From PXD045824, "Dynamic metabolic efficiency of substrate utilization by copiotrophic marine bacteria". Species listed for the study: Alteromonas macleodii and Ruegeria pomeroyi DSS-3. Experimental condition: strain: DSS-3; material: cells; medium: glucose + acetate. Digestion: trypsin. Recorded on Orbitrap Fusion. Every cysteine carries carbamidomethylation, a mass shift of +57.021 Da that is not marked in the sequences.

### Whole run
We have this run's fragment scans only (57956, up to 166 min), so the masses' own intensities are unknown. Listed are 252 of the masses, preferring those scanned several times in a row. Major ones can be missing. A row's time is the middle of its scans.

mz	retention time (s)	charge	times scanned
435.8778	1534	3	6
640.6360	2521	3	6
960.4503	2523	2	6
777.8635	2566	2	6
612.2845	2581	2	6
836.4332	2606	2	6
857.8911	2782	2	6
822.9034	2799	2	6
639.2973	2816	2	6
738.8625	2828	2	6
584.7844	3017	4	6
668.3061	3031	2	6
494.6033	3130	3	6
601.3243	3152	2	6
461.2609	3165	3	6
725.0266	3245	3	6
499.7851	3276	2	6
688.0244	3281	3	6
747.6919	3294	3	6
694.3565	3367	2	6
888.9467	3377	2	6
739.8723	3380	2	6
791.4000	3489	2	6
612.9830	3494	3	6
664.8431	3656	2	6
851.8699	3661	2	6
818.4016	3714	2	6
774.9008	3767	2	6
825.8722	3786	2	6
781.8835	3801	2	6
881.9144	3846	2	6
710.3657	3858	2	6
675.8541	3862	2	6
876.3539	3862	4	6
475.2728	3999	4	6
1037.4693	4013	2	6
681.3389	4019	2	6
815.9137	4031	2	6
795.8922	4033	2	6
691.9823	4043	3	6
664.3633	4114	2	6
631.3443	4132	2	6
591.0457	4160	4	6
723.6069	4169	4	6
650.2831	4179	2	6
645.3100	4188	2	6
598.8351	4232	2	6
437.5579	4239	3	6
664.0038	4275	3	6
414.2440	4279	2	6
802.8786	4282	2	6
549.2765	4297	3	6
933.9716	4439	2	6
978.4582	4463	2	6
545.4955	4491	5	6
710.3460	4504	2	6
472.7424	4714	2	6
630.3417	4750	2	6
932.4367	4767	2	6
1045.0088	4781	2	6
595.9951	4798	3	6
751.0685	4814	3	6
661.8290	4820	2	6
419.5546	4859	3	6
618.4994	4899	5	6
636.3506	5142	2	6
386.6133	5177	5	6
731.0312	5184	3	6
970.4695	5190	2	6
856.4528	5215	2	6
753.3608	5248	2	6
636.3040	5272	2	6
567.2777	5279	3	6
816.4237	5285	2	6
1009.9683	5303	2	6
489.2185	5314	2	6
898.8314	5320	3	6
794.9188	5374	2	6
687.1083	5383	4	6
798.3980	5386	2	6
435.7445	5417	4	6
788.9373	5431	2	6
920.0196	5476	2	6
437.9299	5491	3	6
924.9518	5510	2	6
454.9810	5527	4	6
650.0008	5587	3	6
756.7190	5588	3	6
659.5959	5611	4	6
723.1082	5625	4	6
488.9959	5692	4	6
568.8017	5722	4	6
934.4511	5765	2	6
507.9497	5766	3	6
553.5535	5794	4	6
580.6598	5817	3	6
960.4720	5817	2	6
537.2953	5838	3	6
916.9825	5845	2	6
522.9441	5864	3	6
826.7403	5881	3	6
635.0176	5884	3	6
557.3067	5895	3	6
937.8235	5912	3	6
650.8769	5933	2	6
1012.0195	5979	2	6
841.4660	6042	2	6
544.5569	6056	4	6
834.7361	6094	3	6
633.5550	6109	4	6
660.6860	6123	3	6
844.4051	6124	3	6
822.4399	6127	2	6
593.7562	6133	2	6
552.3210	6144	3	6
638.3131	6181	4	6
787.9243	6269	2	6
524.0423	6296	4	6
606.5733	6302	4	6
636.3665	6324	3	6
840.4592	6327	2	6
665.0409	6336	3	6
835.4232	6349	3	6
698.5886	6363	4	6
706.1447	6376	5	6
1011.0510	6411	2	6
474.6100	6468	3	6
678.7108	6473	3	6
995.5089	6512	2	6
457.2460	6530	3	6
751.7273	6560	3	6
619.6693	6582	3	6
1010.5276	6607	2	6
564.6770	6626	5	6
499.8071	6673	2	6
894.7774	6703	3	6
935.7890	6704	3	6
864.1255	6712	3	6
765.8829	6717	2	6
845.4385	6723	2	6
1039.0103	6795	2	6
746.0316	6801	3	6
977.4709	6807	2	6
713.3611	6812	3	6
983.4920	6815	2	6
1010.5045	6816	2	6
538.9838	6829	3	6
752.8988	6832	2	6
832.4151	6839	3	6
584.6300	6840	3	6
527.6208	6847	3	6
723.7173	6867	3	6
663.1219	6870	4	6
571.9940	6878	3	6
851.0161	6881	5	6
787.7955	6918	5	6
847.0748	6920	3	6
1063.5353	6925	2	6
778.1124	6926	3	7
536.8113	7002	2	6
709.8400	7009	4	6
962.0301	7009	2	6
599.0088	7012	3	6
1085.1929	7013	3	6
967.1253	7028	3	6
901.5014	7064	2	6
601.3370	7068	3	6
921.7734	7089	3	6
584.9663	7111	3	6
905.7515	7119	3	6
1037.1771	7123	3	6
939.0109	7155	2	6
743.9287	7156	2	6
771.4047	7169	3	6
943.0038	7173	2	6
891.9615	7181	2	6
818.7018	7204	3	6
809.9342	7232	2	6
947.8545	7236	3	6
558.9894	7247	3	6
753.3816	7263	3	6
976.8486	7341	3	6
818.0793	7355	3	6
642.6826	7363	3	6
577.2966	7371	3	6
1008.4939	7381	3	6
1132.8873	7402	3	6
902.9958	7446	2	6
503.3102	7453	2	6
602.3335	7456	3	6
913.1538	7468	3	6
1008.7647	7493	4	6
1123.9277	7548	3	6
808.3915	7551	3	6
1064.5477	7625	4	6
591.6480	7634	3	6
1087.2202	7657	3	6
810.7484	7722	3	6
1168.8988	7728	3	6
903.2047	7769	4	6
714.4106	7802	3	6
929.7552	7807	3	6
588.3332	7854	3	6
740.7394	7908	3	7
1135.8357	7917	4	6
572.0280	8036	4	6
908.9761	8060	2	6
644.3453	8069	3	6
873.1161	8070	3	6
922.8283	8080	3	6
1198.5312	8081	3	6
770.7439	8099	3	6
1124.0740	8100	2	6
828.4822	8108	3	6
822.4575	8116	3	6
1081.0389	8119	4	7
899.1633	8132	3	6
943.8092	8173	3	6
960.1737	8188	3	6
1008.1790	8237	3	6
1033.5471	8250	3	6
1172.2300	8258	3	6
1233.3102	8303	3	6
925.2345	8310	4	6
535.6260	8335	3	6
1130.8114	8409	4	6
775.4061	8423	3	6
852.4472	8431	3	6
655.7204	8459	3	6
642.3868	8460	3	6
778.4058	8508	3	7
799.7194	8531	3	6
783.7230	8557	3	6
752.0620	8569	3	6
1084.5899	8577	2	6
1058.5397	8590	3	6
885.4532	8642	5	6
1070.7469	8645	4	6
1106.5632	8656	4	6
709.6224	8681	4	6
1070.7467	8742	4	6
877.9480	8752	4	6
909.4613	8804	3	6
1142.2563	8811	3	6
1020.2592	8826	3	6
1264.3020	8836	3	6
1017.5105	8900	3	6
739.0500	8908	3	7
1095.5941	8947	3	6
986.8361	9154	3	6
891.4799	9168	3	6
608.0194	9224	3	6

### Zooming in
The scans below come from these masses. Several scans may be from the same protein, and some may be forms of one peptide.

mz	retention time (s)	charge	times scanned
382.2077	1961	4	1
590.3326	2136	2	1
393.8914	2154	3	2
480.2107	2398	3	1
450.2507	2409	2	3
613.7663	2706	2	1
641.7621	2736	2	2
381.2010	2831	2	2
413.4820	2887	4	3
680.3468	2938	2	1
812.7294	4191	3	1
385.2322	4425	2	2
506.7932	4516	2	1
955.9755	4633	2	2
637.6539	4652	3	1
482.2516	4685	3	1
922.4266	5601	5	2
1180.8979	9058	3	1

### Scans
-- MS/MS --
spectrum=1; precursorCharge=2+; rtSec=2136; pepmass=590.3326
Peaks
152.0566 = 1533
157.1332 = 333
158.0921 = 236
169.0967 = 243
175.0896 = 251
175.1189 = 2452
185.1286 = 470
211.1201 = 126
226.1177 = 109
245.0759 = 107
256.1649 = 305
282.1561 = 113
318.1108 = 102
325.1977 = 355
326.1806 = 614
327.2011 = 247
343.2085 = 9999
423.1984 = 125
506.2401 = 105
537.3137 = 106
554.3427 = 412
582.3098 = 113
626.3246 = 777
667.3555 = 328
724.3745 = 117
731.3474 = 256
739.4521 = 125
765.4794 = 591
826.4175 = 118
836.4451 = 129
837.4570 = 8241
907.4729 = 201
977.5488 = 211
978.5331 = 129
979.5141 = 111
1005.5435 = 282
Possible peptides:
1) LAAAARPADPAR [secure]
From: ADP-ribose pyrophosphatase (trgB, Q5LS50)
What each peak is:
343.2085,y3
837.4570,b9
175.1189,y1
626.3246,y6
326.1806,y3-NH3
185.1286,b2
554.3427,b6
325.1977,y3-H2O
157.1332,a2
256.1649,b3
1005.5435,b11
327.2011,b4
169.0967,int PA
158.0921,y1-NH3
977.5488,a11
907.4729,y9-NH3
836.4451,y8-NH3
537.3137,b6-NH3

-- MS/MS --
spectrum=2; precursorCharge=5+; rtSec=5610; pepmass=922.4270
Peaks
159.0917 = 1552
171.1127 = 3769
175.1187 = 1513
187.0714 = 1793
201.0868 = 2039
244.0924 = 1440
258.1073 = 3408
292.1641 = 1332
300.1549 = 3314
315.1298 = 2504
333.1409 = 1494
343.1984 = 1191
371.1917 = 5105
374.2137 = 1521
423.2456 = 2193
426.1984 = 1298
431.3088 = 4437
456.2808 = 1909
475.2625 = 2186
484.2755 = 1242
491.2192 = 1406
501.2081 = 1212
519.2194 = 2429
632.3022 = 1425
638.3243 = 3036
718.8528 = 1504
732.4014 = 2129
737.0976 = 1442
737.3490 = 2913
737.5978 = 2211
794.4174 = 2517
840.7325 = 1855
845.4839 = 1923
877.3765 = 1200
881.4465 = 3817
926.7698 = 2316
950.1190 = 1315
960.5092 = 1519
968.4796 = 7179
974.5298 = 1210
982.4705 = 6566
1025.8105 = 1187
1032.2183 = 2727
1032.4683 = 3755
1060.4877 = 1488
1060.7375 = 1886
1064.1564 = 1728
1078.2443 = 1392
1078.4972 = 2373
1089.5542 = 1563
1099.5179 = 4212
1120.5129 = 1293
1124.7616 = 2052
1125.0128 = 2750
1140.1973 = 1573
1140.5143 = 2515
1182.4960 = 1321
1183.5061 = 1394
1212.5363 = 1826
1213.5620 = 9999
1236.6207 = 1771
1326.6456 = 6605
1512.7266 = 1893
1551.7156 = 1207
Possible peptides: no peptide assigned

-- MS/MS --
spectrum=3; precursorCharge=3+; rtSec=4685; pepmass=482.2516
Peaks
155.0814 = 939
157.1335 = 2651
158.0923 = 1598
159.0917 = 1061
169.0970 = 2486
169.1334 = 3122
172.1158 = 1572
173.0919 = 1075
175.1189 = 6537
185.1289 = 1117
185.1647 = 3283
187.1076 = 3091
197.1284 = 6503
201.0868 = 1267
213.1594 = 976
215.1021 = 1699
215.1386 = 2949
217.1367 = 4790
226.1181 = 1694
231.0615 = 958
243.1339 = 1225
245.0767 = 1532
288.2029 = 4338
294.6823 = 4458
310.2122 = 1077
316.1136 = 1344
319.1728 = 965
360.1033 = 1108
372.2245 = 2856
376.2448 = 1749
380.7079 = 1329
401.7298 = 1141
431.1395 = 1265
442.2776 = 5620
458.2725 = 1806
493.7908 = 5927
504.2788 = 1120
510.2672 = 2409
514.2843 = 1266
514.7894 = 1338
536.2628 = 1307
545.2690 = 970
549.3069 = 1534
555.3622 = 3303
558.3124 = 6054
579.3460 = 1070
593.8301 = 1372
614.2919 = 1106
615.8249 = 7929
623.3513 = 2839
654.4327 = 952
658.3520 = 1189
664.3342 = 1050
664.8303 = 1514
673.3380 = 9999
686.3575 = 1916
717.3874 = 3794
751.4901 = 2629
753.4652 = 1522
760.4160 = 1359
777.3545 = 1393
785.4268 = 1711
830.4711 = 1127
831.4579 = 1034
Possible peptides:
1) ELLEEAHLTAYR [secure]
From: ADP-ribose pyrophosphatase (trgB, Q5LS50)
What each peak is:
175.1189,y1
215.1386,a2
623.3513,y5
510.2672,y4
158.0923,y1-NH3
760.4160,y6
380.7079,y6 2+
536.2628,y9-H2O 2+
243.1339,b2
658.3520,y11 2+
545.2690,y9 2+

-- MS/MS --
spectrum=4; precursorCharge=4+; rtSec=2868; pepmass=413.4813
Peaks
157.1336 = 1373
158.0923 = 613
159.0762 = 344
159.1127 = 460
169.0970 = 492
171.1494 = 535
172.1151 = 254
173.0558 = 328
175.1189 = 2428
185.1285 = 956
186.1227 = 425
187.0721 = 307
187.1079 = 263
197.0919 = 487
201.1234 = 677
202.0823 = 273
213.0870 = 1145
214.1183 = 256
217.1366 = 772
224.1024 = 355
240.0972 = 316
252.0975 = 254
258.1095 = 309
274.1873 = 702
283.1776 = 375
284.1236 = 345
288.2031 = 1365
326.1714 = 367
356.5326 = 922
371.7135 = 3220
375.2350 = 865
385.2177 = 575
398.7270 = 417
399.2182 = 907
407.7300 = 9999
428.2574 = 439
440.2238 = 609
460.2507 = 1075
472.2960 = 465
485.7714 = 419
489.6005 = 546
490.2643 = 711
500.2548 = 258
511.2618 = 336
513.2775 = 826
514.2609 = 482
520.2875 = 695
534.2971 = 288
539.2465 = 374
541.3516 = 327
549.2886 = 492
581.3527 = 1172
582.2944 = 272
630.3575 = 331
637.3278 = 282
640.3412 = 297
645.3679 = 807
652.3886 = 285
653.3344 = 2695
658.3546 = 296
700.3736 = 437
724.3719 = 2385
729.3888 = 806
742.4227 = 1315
Possible peptides:
1) LAAAARPADPARDLSR [probable]
From: ADP-ribose pyrophosphatase (trgB, Q5LS50)
What each peak is:
407.7300,y7 2+
175.1189,y1
157.1336,a2
185.1285,b2
399.2182,y7-NH3 2+
375.2350,y3
513.2775,y15 3+
490.2643,y4
158.0923,y1-NH3
440.2238,int RPAD
385.2177,int RDL
489.6005,y14 3+
549.2886,y10 2+
700.3736,y6-NH3
398.7270,y7-H2O 2+
284.1236,int PAD
640.3412,int PARDLS
214.1183,int AAA

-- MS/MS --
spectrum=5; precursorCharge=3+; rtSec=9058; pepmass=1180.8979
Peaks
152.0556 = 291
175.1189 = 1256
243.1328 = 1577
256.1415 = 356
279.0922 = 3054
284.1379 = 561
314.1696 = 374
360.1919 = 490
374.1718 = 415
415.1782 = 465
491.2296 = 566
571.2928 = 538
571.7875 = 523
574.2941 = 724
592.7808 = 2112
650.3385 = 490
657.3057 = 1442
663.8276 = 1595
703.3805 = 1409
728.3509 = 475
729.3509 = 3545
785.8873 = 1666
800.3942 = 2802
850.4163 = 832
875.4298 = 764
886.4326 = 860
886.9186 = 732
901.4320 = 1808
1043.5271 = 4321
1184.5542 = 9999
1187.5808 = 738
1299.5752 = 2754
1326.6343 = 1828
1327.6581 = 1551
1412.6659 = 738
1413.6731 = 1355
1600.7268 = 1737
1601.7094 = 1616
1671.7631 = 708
Possible peptides:
1) VPVYMIGDPAPWMLEAVAGMIDPGETPEQAAER [probable]
From: ADP-ribose pyrophosphatase (trgB, Q5LS50)
What each peak is:
1184.5542,y11
1043.5271,b10
800.3942,y7
1299.5752,y12
592.7808,y11 2+
901.4320,y8
1600.7268,y15
243.1328,int LE
657.3057,int PWMLE
703.3805,b6
175.1189,y1
875.4298,b8
1412.6659,y13
574.2941,y5
1671.7631,y16
491.2296,int PVYM
284.1379,int PW
360.1919,int PVY
415.1782,int PWM
374.1718,int MLE
314.1696,int LEA

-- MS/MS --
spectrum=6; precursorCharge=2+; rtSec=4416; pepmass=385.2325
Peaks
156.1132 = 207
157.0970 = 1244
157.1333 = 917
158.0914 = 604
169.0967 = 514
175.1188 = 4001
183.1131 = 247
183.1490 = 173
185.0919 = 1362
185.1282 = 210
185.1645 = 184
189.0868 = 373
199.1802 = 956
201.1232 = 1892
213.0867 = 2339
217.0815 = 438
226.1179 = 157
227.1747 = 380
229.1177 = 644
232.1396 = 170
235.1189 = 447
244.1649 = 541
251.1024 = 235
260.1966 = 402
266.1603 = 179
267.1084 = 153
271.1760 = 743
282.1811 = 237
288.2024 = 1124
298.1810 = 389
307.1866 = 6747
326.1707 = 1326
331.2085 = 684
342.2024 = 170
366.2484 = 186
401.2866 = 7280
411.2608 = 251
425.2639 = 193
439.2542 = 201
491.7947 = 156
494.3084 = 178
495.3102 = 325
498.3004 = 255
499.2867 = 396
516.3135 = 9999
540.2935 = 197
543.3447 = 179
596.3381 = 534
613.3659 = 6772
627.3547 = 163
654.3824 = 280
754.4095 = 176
Possible peptides:
1) GVPDLLR [secure]
From: HEPN domain-containing protein (SPO1045, Q5LUK9)
What each peak is:
516.3135,y4
401.2866,y3
613.3659,y5
307.1866,y5 2+
175.1188,y1
213.0867,int PD
201.1232,int DL-CO
185.0919,int PD-CO
326.1707,int PDL
157.0970,b2
288.2024,y2
199.1802,int LL-CO
271.1760,y2-NH3
229.1177,int DL
158.0914,y1-NH3
596.3381,y5-NH3
499.2867,y4-NH3
298.1810,y5-H2O 2+
227.1747,int LL
498.3004,y4-H2O
439.2542,int PDLL
342.2024,int DLL

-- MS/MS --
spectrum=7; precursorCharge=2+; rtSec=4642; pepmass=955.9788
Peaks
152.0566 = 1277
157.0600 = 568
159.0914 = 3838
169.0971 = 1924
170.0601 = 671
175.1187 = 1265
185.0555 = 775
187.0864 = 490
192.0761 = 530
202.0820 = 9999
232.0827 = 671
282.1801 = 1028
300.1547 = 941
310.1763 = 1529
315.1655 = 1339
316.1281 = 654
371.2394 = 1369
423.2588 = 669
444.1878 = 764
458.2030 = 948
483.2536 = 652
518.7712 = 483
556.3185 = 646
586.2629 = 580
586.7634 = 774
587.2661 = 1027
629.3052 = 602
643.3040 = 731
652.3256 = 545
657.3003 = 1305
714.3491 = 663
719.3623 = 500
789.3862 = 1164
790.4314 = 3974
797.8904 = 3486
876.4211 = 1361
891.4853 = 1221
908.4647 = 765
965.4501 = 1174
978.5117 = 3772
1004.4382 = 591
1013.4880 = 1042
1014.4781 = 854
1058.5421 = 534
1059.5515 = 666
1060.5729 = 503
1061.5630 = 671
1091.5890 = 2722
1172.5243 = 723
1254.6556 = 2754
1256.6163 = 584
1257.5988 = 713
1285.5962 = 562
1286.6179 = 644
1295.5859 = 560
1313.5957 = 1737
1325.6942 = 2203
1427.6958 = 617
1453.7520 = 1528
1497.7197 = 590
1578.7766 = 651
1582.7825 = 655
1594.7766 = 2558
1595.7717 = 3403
Possible peptides:
1) AAWEQAYLSTPHGQPVR [secure]
From: Nitrile hydratase beta subunit-like N-terminal domain-containing protein (SPO1316, Q5LTU6)
What each peak is:
790.4314,y7
159.0914,imm. W
978.5117,y9
1254.6556,y11
1091.5890,y10
1325.6942,y12
1453.7520,y13
371.2394,y3
876.4211,y15-NH3 2+
657.3003,b6
175.1187,y1
891.4853,y8
458.2030,b4
444.1878,int WEQ
1582.7825,y14
556.3185,y5
629.3052,a6
586.2629,b5
Probably mixed in: SNIPALGGWHSHNDLYK, charge 2, m/z 954.97; its peaks: b2 202.0820, y2 310.1763, b3 315.1655, y3 423.2588, b5 483.2536, y5 652.3256, y6 789.3862, y11 1313.5957, y13 1497.7197, y14 1594.7766

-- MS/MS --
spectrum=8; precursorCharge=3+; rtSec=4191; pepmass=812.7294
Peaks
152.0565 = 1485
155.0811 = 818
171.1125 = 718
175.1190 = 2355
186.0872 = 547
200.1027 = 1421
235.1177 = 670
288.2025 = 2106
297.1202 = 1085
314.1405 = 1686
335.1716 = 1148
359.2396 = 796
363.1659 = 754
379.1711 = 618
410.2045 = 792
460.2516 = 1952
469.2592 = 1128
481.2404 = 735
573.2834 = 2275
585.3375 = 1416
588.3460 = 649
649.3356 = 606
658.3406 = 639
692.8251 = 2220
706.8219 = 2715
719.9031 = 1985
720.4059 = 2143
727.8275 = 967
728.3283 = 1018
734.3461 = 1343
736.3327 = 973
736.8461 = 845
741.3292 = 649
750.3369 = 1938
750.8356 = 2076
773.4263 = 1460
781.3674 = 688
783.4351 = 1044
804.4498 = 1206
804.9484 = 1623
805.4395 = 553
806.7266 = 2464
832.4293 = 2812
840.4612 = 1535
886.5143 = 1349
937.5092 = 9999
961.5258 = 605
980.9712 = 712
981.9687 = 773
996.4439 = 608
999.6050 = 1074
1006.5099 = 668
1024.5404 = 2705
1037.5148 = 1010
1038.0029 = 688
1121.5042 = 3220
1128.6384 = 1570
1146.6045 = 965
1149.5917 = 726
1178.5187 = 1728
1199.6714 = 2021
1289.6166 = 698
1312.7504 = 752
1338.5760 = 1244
Possible peptides:
1) GAAYLNMREDGPHSPGPTPEAIR [secure]
From: Cyclase, putative (SPO1446, Q5LTG8)
What each peak is:
937.5092,y9
1121.5042,b10
706.8219,b13 2+
1024.5404,y10
806.7266,prec-H2O 3+
175.1190,y1
288.2025,y2
750.8356,b14 2+ iso1
460.2516,y9-H2O 2+
750.3369,b14 2+
1178.5187,b11
840.4612,y8
200.1027,b3
585.3375,y5
335.1716,a4
469.2592,y9 2+
783.4351,y7
1037.5148,y19 2+
155.0811,int GP
359.2396,y3
363.1659,b4
980.9712,y18 2+
235.1177,int PH
741.3292,b14-H2O 2+
658.3406,y13 2+
379.1711,int GPHS
649.3356,y13-H2O 2+

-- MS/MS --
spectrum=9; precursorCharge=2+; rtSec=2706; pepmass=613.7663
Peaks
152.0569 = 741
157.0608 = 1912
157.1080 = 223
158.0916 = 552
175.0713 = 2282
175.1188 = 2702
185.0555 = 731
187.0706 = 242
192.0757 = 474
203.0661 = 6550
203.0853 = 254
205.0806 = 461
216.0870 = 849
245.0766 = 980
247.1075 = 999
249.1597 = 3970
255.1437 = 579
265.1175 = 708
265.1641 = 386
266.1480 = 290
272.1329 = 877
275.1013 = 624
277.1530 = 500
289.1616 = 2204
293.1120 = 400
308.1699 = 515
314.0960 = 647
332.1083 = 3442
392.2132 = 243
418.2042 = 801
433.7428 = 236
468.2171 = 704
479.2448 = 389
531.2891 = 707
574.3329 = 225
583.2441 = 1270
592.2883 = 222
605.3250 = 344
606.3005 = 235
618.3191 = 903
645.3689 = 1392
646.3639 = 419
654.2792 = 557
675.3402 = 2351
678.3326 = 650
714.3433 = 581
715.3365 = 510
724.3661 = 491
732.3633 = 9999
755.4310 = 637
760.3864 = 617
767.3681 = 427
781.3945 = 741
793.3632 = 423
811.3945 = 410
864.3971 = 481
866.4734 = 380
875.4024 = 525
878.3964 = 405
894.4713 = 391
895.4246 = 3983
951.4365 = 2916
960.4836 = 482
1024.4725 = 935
Possible peptides:
1) SDEYGGSLENR [secure]
From: Anthraniloyl-CoA monooxygenase (SPOA0407, Q5LKH4)
What each peak is:
732.3633,y7
203.0661,b2
895.4246,y8
332.1083,b3
175.1188,y1
675.3402,y6
175.0713,a2
289.1616,y2
245.0766,int DE
1024.4725,y9
618.3191,y5
272.1329,y2-NH3
418.2042,y3
185.0555,b2-H2O
265.1175,int EY-CO
531.2891,y4
314.0960,b3-H2O
275.1013,int EY-H2O
158.0916,y1-NH3
715.3365,y7-NH3
878.3964,y8-NH3
293.1120,int EY
157.1080,y1-H2O

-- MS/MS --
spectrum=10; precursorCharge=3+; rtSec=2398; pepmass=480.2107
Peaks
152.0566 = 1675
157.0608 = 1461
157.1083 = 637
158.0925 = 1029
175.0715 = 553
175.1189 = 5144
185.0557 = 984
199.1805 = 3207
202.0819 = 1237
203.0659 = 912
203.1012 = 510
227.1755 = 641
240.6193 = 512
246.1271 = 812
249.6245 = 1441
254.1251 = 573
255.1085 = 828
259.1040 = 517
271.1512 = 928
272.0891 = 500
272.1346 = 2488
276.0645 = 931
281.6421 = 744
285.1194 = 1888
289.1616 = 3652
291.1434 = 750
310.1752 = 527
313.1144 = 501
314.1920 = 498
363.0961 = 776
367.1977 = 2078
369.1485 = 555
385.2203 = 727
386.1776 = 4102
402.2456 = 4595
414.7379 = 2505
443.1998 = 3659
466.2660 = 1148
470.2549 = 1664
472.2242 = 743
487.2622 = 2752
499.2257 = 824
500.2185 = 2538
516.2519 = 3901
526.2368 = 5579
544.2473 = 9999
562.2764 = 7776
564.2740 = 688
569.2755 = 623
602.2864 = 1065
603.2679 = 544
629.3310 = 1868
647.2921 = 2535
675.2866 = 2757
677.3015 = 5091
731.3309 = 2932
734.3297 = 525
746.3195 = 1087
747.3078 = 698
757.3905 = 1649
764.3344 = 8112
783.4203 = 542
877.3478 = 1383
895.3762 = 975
Possible peptides:
1) RNDGTMSDCLNR [secure]
From: ADP-ribose pyrophosphatase (trgB, Q5LS50)
What each peak is:
544.2473,b5
764.3344,y6
562.2764,y4
526.2368,b5-H2O
175.1189,y1
677.3015,y5
402.2456,y3
386.1776,b3
516.2519,a5
443.1998,b4
289.1616,y2
675.2866,b6
647.2921,a6
272.1346,y2-NH3
877.3478,b8
746.3195,y6-H2O
158.0925,y1-NH3
185.0557,int SD-H2O
895.3762,y7
276.0645,int DC
271.1512,b2
203.0659,int SD
363.0961,int SDC
281.6421,y4 2+
385.2203,y3-NH3
747.3078,y6-NH3
157.1083,y1-H2O
254.1251,b2-NH3
369.1485,b3-NH3
175.0715,int SD-CO

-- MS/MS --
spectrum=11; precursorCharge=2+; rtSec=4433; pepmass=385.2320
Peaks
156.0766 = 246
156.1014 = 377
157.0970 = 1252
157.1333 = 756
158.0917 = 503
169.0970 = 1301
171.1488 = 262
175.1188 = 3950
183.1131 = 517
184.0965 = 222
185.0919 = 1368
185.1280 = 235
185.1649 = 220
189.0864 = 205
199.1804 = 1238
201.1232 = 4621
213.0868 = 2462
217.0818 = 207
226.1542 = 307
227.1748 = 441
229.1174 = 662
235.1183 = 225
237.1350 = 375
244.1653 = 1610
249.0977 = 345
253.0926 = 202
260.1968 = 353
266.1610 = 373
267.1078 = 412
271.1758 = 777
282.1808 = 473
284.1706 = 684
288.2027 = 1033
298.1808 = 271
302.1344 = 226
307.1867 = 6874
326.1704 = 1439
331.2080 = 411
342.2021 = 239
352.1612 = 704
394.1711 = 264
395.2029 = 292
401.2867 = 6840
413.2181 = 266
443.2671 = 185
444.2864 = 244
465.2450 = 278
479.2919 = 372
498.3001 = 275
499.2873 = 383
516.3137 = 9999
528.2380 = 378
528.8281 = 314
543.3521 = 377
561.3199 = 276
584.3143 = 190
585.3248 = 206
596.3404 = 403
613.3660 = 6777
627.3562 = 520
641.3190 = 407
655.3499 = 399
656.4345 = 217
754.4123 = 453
Same precursor as scan 6 and at about the same time. The peaks in common include scan 6's b2, y1, y2, y3, y4, y5 and y5 2+.
Possible peptides:
1) GVPDLLR [secure]
From: HEPN domain-containing protein (SPO1045, Q5LUK9)
What each peak is:
516.3137,y4
307.1867,y5 2+
401.2867,y3
613.3660,y5
201.1232,int DL-CO
175.1188,y1
213.0868,int PD
326.1704,int PDL
185.0919,int PD-CO
157.0970,b2
199.1804,int LL-CO
288.2027,y2
271.1758,y2-NH3
229.1174,int DL
158.0917,y1-NH3
227.1748,int LL
596.3404,y5-NH3
499.2873,y4-NH3
226.1542,a3
498.3001,y4-H2O
298.1808,y5-H2O 2+
342.2021,int DLL

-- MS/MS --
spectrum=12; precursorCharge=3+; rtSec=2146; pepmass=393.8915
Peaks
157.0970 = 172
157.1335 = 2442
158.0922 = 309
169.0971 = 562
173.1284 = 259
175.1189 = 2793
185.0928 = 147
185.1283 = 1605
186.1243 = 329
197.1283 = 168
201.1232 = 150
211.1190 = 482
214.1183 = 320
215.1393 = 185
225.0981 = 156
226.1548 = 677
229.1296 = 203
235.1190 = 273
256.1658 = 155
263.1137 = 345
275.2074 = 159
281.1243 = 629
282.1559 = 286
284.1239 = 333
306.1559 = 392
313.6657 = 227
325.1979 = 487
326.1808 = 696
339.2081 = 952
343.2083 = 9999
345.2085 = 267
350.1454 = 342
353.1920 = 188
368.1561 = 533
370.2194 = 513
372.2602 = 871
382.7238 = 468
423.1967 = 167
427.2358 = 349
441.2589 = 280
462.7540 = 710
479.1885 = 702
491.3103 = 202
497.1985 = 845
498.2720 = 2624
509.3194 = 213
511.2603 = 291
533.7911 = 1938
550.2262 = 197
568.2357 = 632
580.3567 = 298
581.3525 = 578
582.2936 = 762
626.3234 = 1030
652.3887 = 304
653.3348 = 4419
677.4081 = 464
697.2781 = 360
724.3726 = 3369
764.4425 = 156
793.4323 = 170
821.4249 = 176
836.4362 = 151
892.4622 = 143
Same neutral mass as scan 1, at another charge and at about the same time. The peaks in common include scan 1's b2, b3, y1, y3 and y6.
Possible peptides:
1) LAAAARPADPAR [secure]
From: ADP-ribose pyrophosphatase (trgB, Q5LS50)
What each peak is:
343.2083,y3
175.1189,y1
498.2720,y10 2+
157.1335,a2
533.7911,y11 2+
185.1283,b2
626.3234,y6
462.7540,y9 2+
326.1808,y3-NH3
169.0971,int PA
370.2194,int AAAR
325.1979,y3-H2O
427.2358,y8 2+
284.1239,int PAD
214.1183,int AAA
158.0922,y1-NH3
511.2603,y5-H2O
313.6657,y6 2+
229.1296,y2-NH3
256.1658,b3
836.4362,y8-NH3

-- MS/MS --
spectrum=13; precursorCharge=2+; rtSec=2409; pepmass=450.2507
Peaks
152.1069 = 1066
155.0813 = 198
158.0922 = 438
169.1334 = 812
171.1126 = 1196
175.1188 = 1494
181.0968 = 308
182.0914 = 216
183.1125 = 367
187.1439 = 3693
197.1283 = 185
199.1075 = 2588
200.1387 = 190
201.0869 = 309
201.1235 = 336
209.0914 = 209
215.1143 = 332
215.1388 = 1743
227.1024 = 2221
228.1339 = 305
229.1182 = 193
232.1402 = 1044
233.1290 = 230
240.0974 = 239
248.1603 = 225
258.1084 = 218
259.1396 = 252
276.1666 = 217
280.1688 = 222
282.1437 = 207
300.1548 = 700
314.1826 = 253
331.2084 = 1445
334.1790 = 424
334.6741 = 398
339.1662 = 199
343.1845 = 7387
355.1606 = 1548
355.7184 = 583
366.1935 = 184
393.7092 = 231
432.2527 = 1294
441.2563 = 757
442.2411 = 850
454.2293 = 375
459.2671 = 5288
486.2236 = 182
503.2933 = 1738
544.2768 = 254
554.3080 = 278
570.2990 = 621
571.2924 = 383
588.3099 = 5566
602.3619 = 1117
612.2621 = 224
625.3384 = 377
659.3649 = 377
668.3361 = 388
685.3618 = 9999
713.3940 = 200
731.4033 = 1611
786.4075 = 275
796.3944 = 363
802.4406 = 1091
Possible peptides:
1) LTPEQVGR [secure]
From: ADP-ribose pyrophosphatase (trgB, Q5LS50)
What each peak is:
685.3618,y6
343.1845,y6 2+
588.3099,y5
459.2671,y4
187.1439,a2
199.1075,int TP
227.1024,int PE
215.1388,b2
355.1606,int PEQ
175.1188,y1
331.2084,y3
171.1126,int TP-CO
232.1402,y2
442.2411,y4-NH3
441.2563,y4-H2O
570.2990,y5-H2O
158.0922,y1-NH3
334.1790,y6-H2O 2+
334.6741,y6-NH3 2+
668.3361,y6-NH3
454.2293,int PEQV
215.1143,y2-NH3
181.0968,int TP-H2O
228.1339,int QV
786.4075,y7
314.1826,y3-NH3
240.0974,int EQ-H2O
393.7092,y7 2+
258.1084,int EQ
209.0914,int PE-H2O
200.1387,int QV-CO
197.1283,b2-H2O

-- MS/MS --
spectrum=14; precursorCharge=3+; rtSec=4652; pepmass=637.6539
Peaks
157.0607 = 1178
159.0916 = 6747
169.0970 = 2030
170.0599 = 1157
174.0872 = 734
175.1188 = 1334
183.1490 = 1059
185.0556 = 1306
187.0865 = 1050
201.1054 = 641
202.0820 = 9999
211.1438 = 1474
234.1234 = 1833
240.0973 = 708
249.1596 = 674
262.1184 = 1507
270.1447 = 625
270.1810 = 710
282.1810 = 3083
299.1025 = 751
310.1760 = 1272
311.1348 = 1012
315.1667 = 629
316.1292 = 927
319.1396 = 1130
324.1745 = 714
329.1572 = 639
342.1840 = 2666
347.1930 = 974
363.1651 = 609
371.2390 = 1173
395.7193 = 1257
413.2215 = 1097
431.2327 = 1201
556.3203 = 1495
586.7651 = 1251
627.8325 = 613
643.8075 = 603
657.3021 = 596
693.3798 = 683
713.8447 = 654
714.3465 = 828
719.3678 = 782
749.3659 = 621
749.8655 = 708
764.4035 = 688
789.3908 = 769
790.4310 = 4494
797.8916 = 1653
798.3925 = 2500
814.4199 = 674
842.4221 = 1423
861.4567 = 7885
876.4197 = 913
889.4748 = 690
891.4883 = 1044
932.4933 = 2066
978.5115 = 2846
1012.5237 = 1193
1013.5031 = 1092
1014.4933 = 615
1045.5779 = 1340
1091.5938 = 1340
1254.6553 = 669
Same neutral mass as scan 7, at another charge and at about the same time. Recurring here: that scan's b6, y1, y3, y5, y7, y9, y10 and y11.
Possible peptides:
1) AAWEQAYLSTPHGQPVR [secure]
From: Nitrile hydratase beta subunit-like N-terminal domain-containing protein (SPO1316, Q5LTU6)
What each peak is:
159.0916,imm. W
790.4310,y7
978.5115,y9
556.3203,y5
1091.5938,y10
175.1188,y1
395.7193,y7 2+
371.2390,y3
347.1930,y6 2+
876.4197,y15-NH3 2+
693.3798,y6
1254.6553,y11
329.1572,b3
627.8325,y11 2+
363.1651,int QAY
657.3021,b6

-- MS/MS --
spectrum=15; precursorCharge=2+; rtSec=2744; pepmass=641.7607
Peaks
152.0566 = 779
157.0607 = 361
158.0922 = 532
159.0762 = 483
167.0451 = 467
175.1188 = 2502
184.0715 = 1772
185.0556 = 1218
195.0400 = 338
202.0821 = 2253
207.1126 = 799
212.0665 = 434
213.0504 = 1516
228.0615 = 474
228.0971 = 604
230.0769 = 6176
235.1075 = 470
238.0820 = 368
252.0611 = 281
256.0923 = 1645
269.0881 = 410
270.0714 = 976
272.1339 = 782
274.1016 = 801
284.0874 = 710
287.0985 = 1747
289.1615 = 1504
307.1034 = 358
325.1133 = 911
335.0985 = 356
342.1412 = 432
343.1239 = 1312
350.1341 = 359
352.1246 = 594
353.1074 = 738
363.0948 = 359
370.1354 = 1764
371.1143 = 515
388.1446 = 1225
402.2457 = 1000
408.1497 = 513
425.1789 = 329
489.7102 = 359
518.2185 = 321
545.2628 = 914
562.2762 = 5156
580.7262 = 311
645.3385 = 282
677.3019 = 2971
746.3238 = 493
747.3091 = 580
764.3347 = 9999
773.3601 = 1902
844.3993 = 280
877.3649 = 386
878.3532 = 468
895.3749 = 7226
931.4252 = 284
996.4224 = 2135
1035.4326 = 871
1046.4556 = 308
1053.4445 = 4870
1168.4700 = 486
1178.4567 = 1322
Compared with scan 10, this peptide measures about 156.10 Da lighter. Recurring here: that scan's y1, y2, y3, y4, y5, y6 and y7. Shifted by that mass: scan 10's b3 to 230.0769 (b2 here), b4 to 287.0985 (b3 here), b5 to 388.1446 (b4 here).
Possible peptides:
1) NDGTMSDCLNR [secure]
From: ADP-ribose pyrophosphatase (trgB, Q5LS50)
What each peak is:
764.3347,y6
895.3749,y7
230.0769,b2
562.2762,y4
1053.4445,y9
677.3019,y5
175.1188,y1
202.0821,a2
996.4224,y8
370.1354,b4-H2O
287.0985,b3
256.0923,int DGT-H2O
213.0504,b2-NH3
289.1615,y2
388.1446,b4
402.2457,y3
270.0714,b3-NH3
1035.4326,y9-H2O
274.1016,int DGT
272.1339,y2-NH3
747.3091,y6-NH3
158.0922,y1-NH3
746.3238,y6-H2O
1168.4700,y10
159.0762,int GT
878.3532,y7-NH3
212.0665,b2-H2O
269.0881,b3-H2O
877.3649,y7-H2O
363.0948,int SDC
489.7102,y8-H2O 2+
518.2185,y9-H2O 2+
Probably mixed in: YADSAPMPASDR, charge 2, m/z 640.78; its peaks: b2 235.1075, b3 350.1341, y7 773.3601, y8 844.3993, y9 931.4252, y10 1046.4556

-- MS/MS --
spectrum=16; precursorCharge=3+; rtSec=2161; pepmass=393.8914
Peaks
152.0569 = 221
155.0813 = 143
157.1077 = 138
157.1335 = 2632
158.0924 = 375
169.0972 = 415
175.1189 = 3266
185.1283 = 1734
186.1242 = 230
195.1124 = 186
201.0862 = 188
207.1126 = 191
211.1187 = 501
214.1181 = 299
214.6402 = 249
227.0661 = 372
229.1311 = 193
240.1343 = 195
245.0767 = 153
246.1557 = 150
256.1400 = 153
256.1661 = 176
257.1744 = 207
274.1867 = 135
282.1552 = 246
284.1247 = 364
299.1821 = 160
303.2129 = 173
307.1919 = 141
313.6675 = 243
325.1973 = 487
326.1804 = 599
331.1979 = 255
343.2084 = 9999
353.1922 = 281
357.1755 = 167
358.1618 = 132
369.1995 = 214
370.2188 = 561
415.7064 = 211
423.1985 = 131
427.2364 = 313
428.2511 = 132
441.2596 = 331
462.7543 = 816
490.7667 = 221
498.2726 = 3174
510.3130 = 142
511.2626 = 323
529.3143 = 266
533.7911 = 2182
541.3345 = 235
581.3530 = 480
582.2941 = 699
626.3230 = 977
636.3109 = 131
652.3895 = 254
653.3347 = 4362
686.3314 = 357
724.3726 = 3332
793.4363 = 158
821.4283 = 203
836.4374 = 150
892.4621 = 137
Same precursor as scan 12 and at about the same time. The peaks in common include that scan's y1, y3, y6, y6 2+, y8 2+, y9 2+, y10 2+ and y11 2+.
Possible peptides:
1) LAAAARPADPAR [secure]
From: ADP-ribose pyrophosphatase (trgB, Q5LS50)
What each peak is:
343.2084,y3
175.1189,y1
498.2726,y10 2+
157.1335,a2
533.7911,y11 2+
185.1283,b2
626.3230,y6
462.7543,y9 2+
326.1804,y3-NH3
370.2188,int AAAR
325.1973,y3-H2O
169.0972,int PA
158.0924,y1-NH3
284.1247,int PAD
511.2626,y5-H2O
427.2364,y8 2+
214.1181,int AAA
313.6675,y6 2+
229.1311,y2-NH3
256.1661,b3
299.1821,int AAR
246.1557,y2
836.4374,y8-NH3
157.1077,y1-H2O

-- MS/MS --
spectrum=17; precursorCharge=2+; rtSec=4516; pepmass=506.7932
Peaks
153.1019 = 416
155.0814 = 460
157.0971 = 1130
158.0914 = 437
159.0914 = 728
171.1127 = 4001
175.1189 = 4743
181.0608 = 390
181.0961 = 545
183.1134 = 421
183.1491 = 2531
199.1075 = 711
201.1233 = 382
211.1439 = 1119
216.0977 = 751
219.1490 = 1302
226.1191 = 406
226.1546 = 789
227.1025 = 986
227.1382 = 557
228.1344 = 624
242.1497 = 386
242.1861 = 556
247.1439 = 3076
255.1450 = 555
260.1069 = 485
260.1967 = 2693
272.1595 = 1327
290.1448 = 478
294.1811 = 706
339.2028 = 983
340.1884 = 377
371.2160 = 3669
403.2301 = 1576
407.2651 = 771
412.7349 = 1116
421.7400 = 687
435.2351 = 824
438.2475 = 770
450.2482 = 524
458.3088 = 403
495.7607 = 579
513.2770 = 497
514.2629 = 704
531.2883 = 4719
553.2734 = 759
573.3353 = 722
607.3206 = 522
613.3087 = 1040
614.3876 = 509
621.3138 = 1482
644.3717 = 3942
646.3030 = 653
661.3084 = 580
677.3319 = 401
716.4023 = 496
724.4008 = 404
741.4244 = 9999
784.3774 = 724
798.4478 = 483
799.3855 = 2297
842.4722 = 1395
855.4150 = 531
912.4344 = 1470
Possible peptides:
1) GLTPLQLDR [secure]
From: ADP-ribose pyrophosphatase (trgB, Q5LS50)
What each peak is:
741.4244,y6
175.1189,y1
531.2883,y4
171.1127,b2
644.3717,y5
371.2160,y6 2+
183.1491,int PL-CO
403.2301,y3
842.4722,y7
272.1595,b3
211.1439,int PL
412.7349,y7-H2O 2+
339.2028,int PLQ
199.1075,int TP
514.2629,y4-NH3
421.7400,y7 2+
181.0961,int TP-H2O
513.2770,y4-H2O
290.1448,y2
158.0914,y1-NH3
153.1019,b2-H2O
724.4008,y6-NH3
242.1497,int LQ

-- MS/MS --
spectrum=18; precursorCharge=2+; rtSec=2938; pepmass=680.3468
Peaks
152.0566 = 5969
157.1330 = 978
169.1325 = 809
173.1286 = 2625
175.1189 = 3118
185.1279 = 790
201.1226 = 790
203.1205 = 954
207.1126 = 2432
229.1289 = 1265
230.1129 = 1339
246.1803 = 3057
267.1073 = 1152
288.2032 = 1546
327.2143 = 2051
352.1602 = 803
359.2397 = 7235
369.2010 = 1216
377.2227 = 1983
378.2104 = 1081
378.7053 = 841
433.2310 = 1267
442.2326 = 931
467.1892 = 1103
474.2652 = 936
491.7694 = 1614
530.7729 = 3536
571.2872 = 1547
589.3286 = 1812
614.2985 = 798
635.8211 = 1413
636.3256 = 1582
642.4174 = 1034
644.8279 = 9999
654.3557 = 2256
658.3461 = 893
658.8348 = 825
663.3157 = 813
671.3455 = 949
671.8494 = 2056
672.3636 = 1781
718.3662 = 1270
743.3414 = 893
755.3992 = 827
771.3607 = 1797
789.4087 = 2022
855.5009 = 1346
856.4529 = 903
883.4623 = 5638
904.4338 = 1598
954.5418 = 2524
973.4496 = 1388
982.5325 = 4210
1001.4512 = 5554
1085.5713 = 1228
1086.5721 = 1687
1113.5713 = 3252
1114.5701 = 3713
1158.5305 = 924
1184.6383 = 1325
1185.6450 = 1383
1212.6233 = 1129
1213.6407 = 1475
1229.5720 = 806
Possible peptides:
1) LADRDAETEIRA [secure]
From: Anthraniloyl-CoA monooxygenase (SPOA0407, Q5LKH4)
What each peak is:
359.2397,y3
1001.4512,b9
530.7729,y9 2+
789.4087,y7
589.3286,y5
771.3607,b7
904.4338,y8
636.3256,b11 2+ iso1
571.2872,b5
635.8211,b11 2+
973.4496,a9
718.3662,y6
229.1289,y2-NH3
157.1330,a2
671.3455,prec-H2O 2+
1158.5305,y10-NH3
1229.5720,y11-NH3
185.1279,b2
Probably mixed in: RAVPTETQVMVK, charge 2, m/z 679.88; its peaks: y2 246.1803, b3 327.2143, y3 377.2227, b6 654.3557, b7 755.3992, b8 883.4623, b9 982.5325, b10 1113.5713

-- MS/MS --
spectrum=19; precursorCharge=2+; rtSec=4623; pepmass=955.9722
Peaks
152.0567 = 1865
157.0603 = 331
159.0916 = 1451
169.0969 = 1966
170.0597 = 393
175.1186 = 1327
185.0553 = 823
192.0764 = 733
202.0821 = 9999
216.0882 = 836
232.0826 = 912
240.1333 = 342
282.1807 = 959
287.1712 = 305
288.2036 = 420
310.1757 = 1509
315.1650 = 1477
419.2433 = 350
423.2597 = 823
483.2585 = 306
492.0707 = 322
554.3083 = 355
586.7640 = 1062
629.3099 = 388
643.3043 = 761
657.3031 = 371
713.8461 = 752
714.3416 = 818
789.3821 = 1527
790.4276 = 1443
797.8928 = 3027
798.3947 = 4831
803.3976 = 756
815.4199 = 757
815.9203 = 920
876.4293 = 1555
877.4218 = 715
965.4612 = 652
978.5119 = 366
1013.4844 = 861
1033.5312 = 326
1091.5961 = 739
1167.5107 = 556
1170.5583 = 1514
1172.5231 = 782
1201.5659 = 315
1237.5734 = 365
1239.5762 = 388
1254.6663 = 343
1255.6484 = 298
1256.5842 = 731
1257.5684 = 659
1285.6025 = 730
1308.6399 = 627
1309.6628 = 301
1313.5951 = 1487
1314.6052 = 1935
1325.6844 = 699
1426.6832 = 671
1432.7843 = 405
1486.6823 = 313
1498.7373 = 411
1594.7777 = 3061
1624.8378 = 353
The same neutral mass as scan 14, in a different charge state and at about the same time. Shared peaks include that scan's b6, y1, y7, y9, y10 and y11.
Possible peptides:
1) AAWEQAYLSTPHGQPVR [probable]
From: Nitrile hydratase beta subunit-like N-terminal domain-containing protein (SPO1316, Q5LTU6)
What each peak is:
876.4293,y15-NH3 2+
159.0916,imm. W
790.4276,y7
175.1186,y1
1091.5961,y10
1325.6844,y12
657.3031,b6
978.5119,y9
1254.6663,y11
1201.5659,b11-NH3
Probably mixed in: SNIPALGGWHSHNDLYK, charge 2, m/z 954.97; its peaks: b2 202.0821, y2 310.1757, b3 315.1650, y3 423.2597, b5 483.2585, y8 1013.4844, y10 1256.5842, y11 1313.5951, y12 1426.6832, b14 1486.6823, y14 1594.7777

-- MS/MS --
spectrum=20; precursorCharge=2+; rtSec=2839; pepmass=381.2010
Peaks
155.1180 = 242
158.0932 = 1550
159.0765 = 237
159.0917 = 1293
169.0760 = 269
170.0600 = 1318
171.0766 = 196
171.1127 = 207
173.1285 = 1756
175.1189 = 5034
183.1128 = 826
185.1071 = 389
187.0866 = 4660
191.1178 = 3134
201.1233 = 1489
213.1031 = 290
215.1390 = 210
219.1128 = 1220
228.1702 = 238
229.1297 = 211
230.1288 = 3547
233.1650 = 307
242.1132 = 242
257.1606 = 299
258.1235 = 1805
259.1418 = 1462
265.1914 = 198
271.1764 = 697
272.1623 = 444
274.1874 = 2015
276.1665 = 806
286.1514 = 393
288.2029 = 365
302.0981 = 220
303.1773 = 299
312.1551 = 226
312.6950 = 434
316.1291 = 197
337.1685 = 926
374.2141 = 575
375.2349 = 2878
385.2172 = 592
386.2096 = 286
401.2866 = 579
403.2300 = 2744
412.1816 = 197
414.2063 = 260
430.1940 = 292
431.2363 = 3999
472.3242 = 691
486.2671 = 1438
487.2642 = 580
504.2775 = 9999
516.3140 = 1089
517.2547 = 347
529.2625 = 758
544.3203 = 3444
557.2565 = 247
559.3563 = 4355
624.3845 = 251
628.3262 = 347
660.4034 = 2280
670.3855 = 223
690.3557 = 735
Possible peptides:
1) IGMGDLR [uncertain]
From: Uncharacterized protein (BFV95_2050, A0AB36FUK4, Alteromonas macleodii), if the peptide is right
What each peak is:
175.1189,y1
403.2300,y3
158.0932,y1-NH3
271.1764,y2-NH3
385.2172,y3-H2O
288.2029,y2
386.2096,y3-NH3
171.1127,b2
Probably mixed in: AFLGAGAR, charge 2, m/z 381.72; its peaks: b2 219.1128, y3 303.1773, y4 374.2141, y5 431.2363, y6 544.3203

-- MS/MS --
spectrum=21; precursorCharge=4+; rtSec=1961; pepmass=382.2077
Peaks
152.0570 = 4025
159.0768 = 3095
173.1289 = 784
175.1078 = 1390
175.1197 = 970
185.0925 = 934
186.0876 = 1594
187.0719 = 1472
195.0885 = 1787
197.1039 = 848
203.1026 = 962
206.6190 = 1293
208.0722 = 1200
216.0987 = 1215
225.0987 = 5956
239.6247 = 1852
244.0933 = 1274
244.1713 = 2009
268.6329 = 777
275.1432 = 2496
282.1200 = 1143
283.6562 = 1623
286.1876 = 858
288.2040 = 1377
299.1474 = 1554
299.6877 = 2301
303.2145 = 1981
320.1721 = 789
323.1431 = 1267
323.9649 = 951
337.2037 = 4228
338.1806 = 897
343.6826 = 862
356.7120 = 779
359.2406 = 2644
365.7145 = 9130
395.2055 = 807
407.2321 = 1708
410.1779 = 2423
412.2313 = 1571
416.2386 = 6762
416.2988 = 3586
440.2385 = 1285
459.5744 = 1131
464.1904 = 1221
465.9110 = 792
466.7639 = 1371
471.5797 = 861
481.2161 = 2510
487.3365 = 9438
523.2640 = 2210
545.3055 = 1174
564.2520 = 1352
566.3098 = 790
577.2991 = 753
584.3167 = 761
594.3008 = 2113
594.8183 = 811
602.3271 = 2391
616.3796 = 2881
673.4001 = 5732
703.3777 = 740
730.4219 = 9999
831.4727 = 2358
Possible peptides:
1) LSHGQATTGGEALRK [secure]
From: ABC transporter, permease protein, HisMQ family (SPO1305, Q5LTV7)
What each peak is:
730.4219,y7
487.3365,y4
365.7145,y7 2+
416.2386,y8 2+
225.0987,int SH
673.4001,y6
337.2037,y6 2+
416.2988,y3
159.0768,int TG
616.3796,y5
410.1779,int SHGQ
831.4727,y8
299.6877,y5-H2O 2+
523.2640,b5
594.3008,b6
244.1713,y4 2+
303.2145,y2
195.0885,int HG
407.2321,y8-H2O 2+
186.0876,int GQ
187.0719,int GE
175.1078,int TT-CO
466.7639,y9 2+
244.0933,int GGE
216.0987,int TGG
282.1200,int SHG
203.1026,int TT
185.0925,int TT-H2O
338.1806,b3
471.5797,y14 3+
286.1876,y2-NH3
197.1039,int SH-CO
594.8183,y12 2+
395.2055,b4
566.3098,y11 2+
320.1721,b3-H2O
173.1289,a2
356.7120,y7-H2O 2+

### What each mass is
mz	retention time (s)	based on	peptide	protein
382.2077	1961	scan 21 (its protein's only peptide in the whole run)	LSHGQATTGGEALRK	ABC transporter, permease protein, HisMQ family (Q5LTV7) (rests on one peptide)
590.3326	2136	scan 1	LAAAARPADPAR	trgB
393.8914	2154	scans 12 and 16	LAAAARPADPAR	trgB
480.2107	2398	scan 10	RNDGTMSDCLNR	trgB
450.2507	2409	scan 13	LTPEQVGR	trgB
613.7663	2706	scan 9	SDEYGGSLENR	Anthraniloyl-CoA monooxygenase (Q5LKH4)
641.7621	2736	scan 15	NDGTMSDCLNR	trgB
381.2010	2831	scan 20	IGMGDLR (only a guess)	Uncharacterized protein (A0AB36FUK4), if the peptide is right
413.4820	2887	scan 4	LAAAARPADPARDLSR	trgB
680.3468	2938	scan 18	LADRDAETEIRA	Anthraniloyl-CoA monooxygenase (Q5LKH4)
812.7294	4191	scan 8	GAAYLNMREDGPHSPGPTPEAIR	Cyclase, putative (Q5LTG8)
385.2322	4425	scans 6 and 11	GVPDLLR	HEPN domain-containing protein (Q5LUK9)
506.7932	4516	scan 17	GLTPLQLDR	trgB
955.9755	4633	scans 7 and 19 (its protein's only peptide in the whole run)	AAWEQAYLSTPHGQPVR	Nitrile hydratase beta subunit-like N-terminal domain-containing protein (Q5LTU6) (rests on one peptide)
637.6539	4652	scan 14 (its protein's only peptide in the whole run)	AAWEQAYLSTPHGQPVR	Nitrile hydratase beta subunit-like N-terminal domain-containing protein (Q5LTU6) (rests on one peptide)
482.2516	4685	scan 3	ELLEEAHLTAYR	trgB
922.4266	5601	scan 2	unassigned	-
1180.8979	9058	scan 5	VPVYMIGDPAPWMLEAVAGMIDPGETPEQAAER	trgB

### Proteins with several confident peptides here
- Scans 1, 3, 4, 5, 10, 12, 13, 15, 16 and 17: 8 peptides of ADP-ribose pyrophosphatase (trgB, Q5LS50). These scans cover residues 65-73, 143-150, 163-178, 204-215 and 244-288 of its 371 residues.
- Scans 9 and 18: 2 peptides of Anthraniloyl-CoA monooxygenase (SPOA0407, Q5LKH4). These scans cover residues 587-597 and 753-764 of its 764 residues.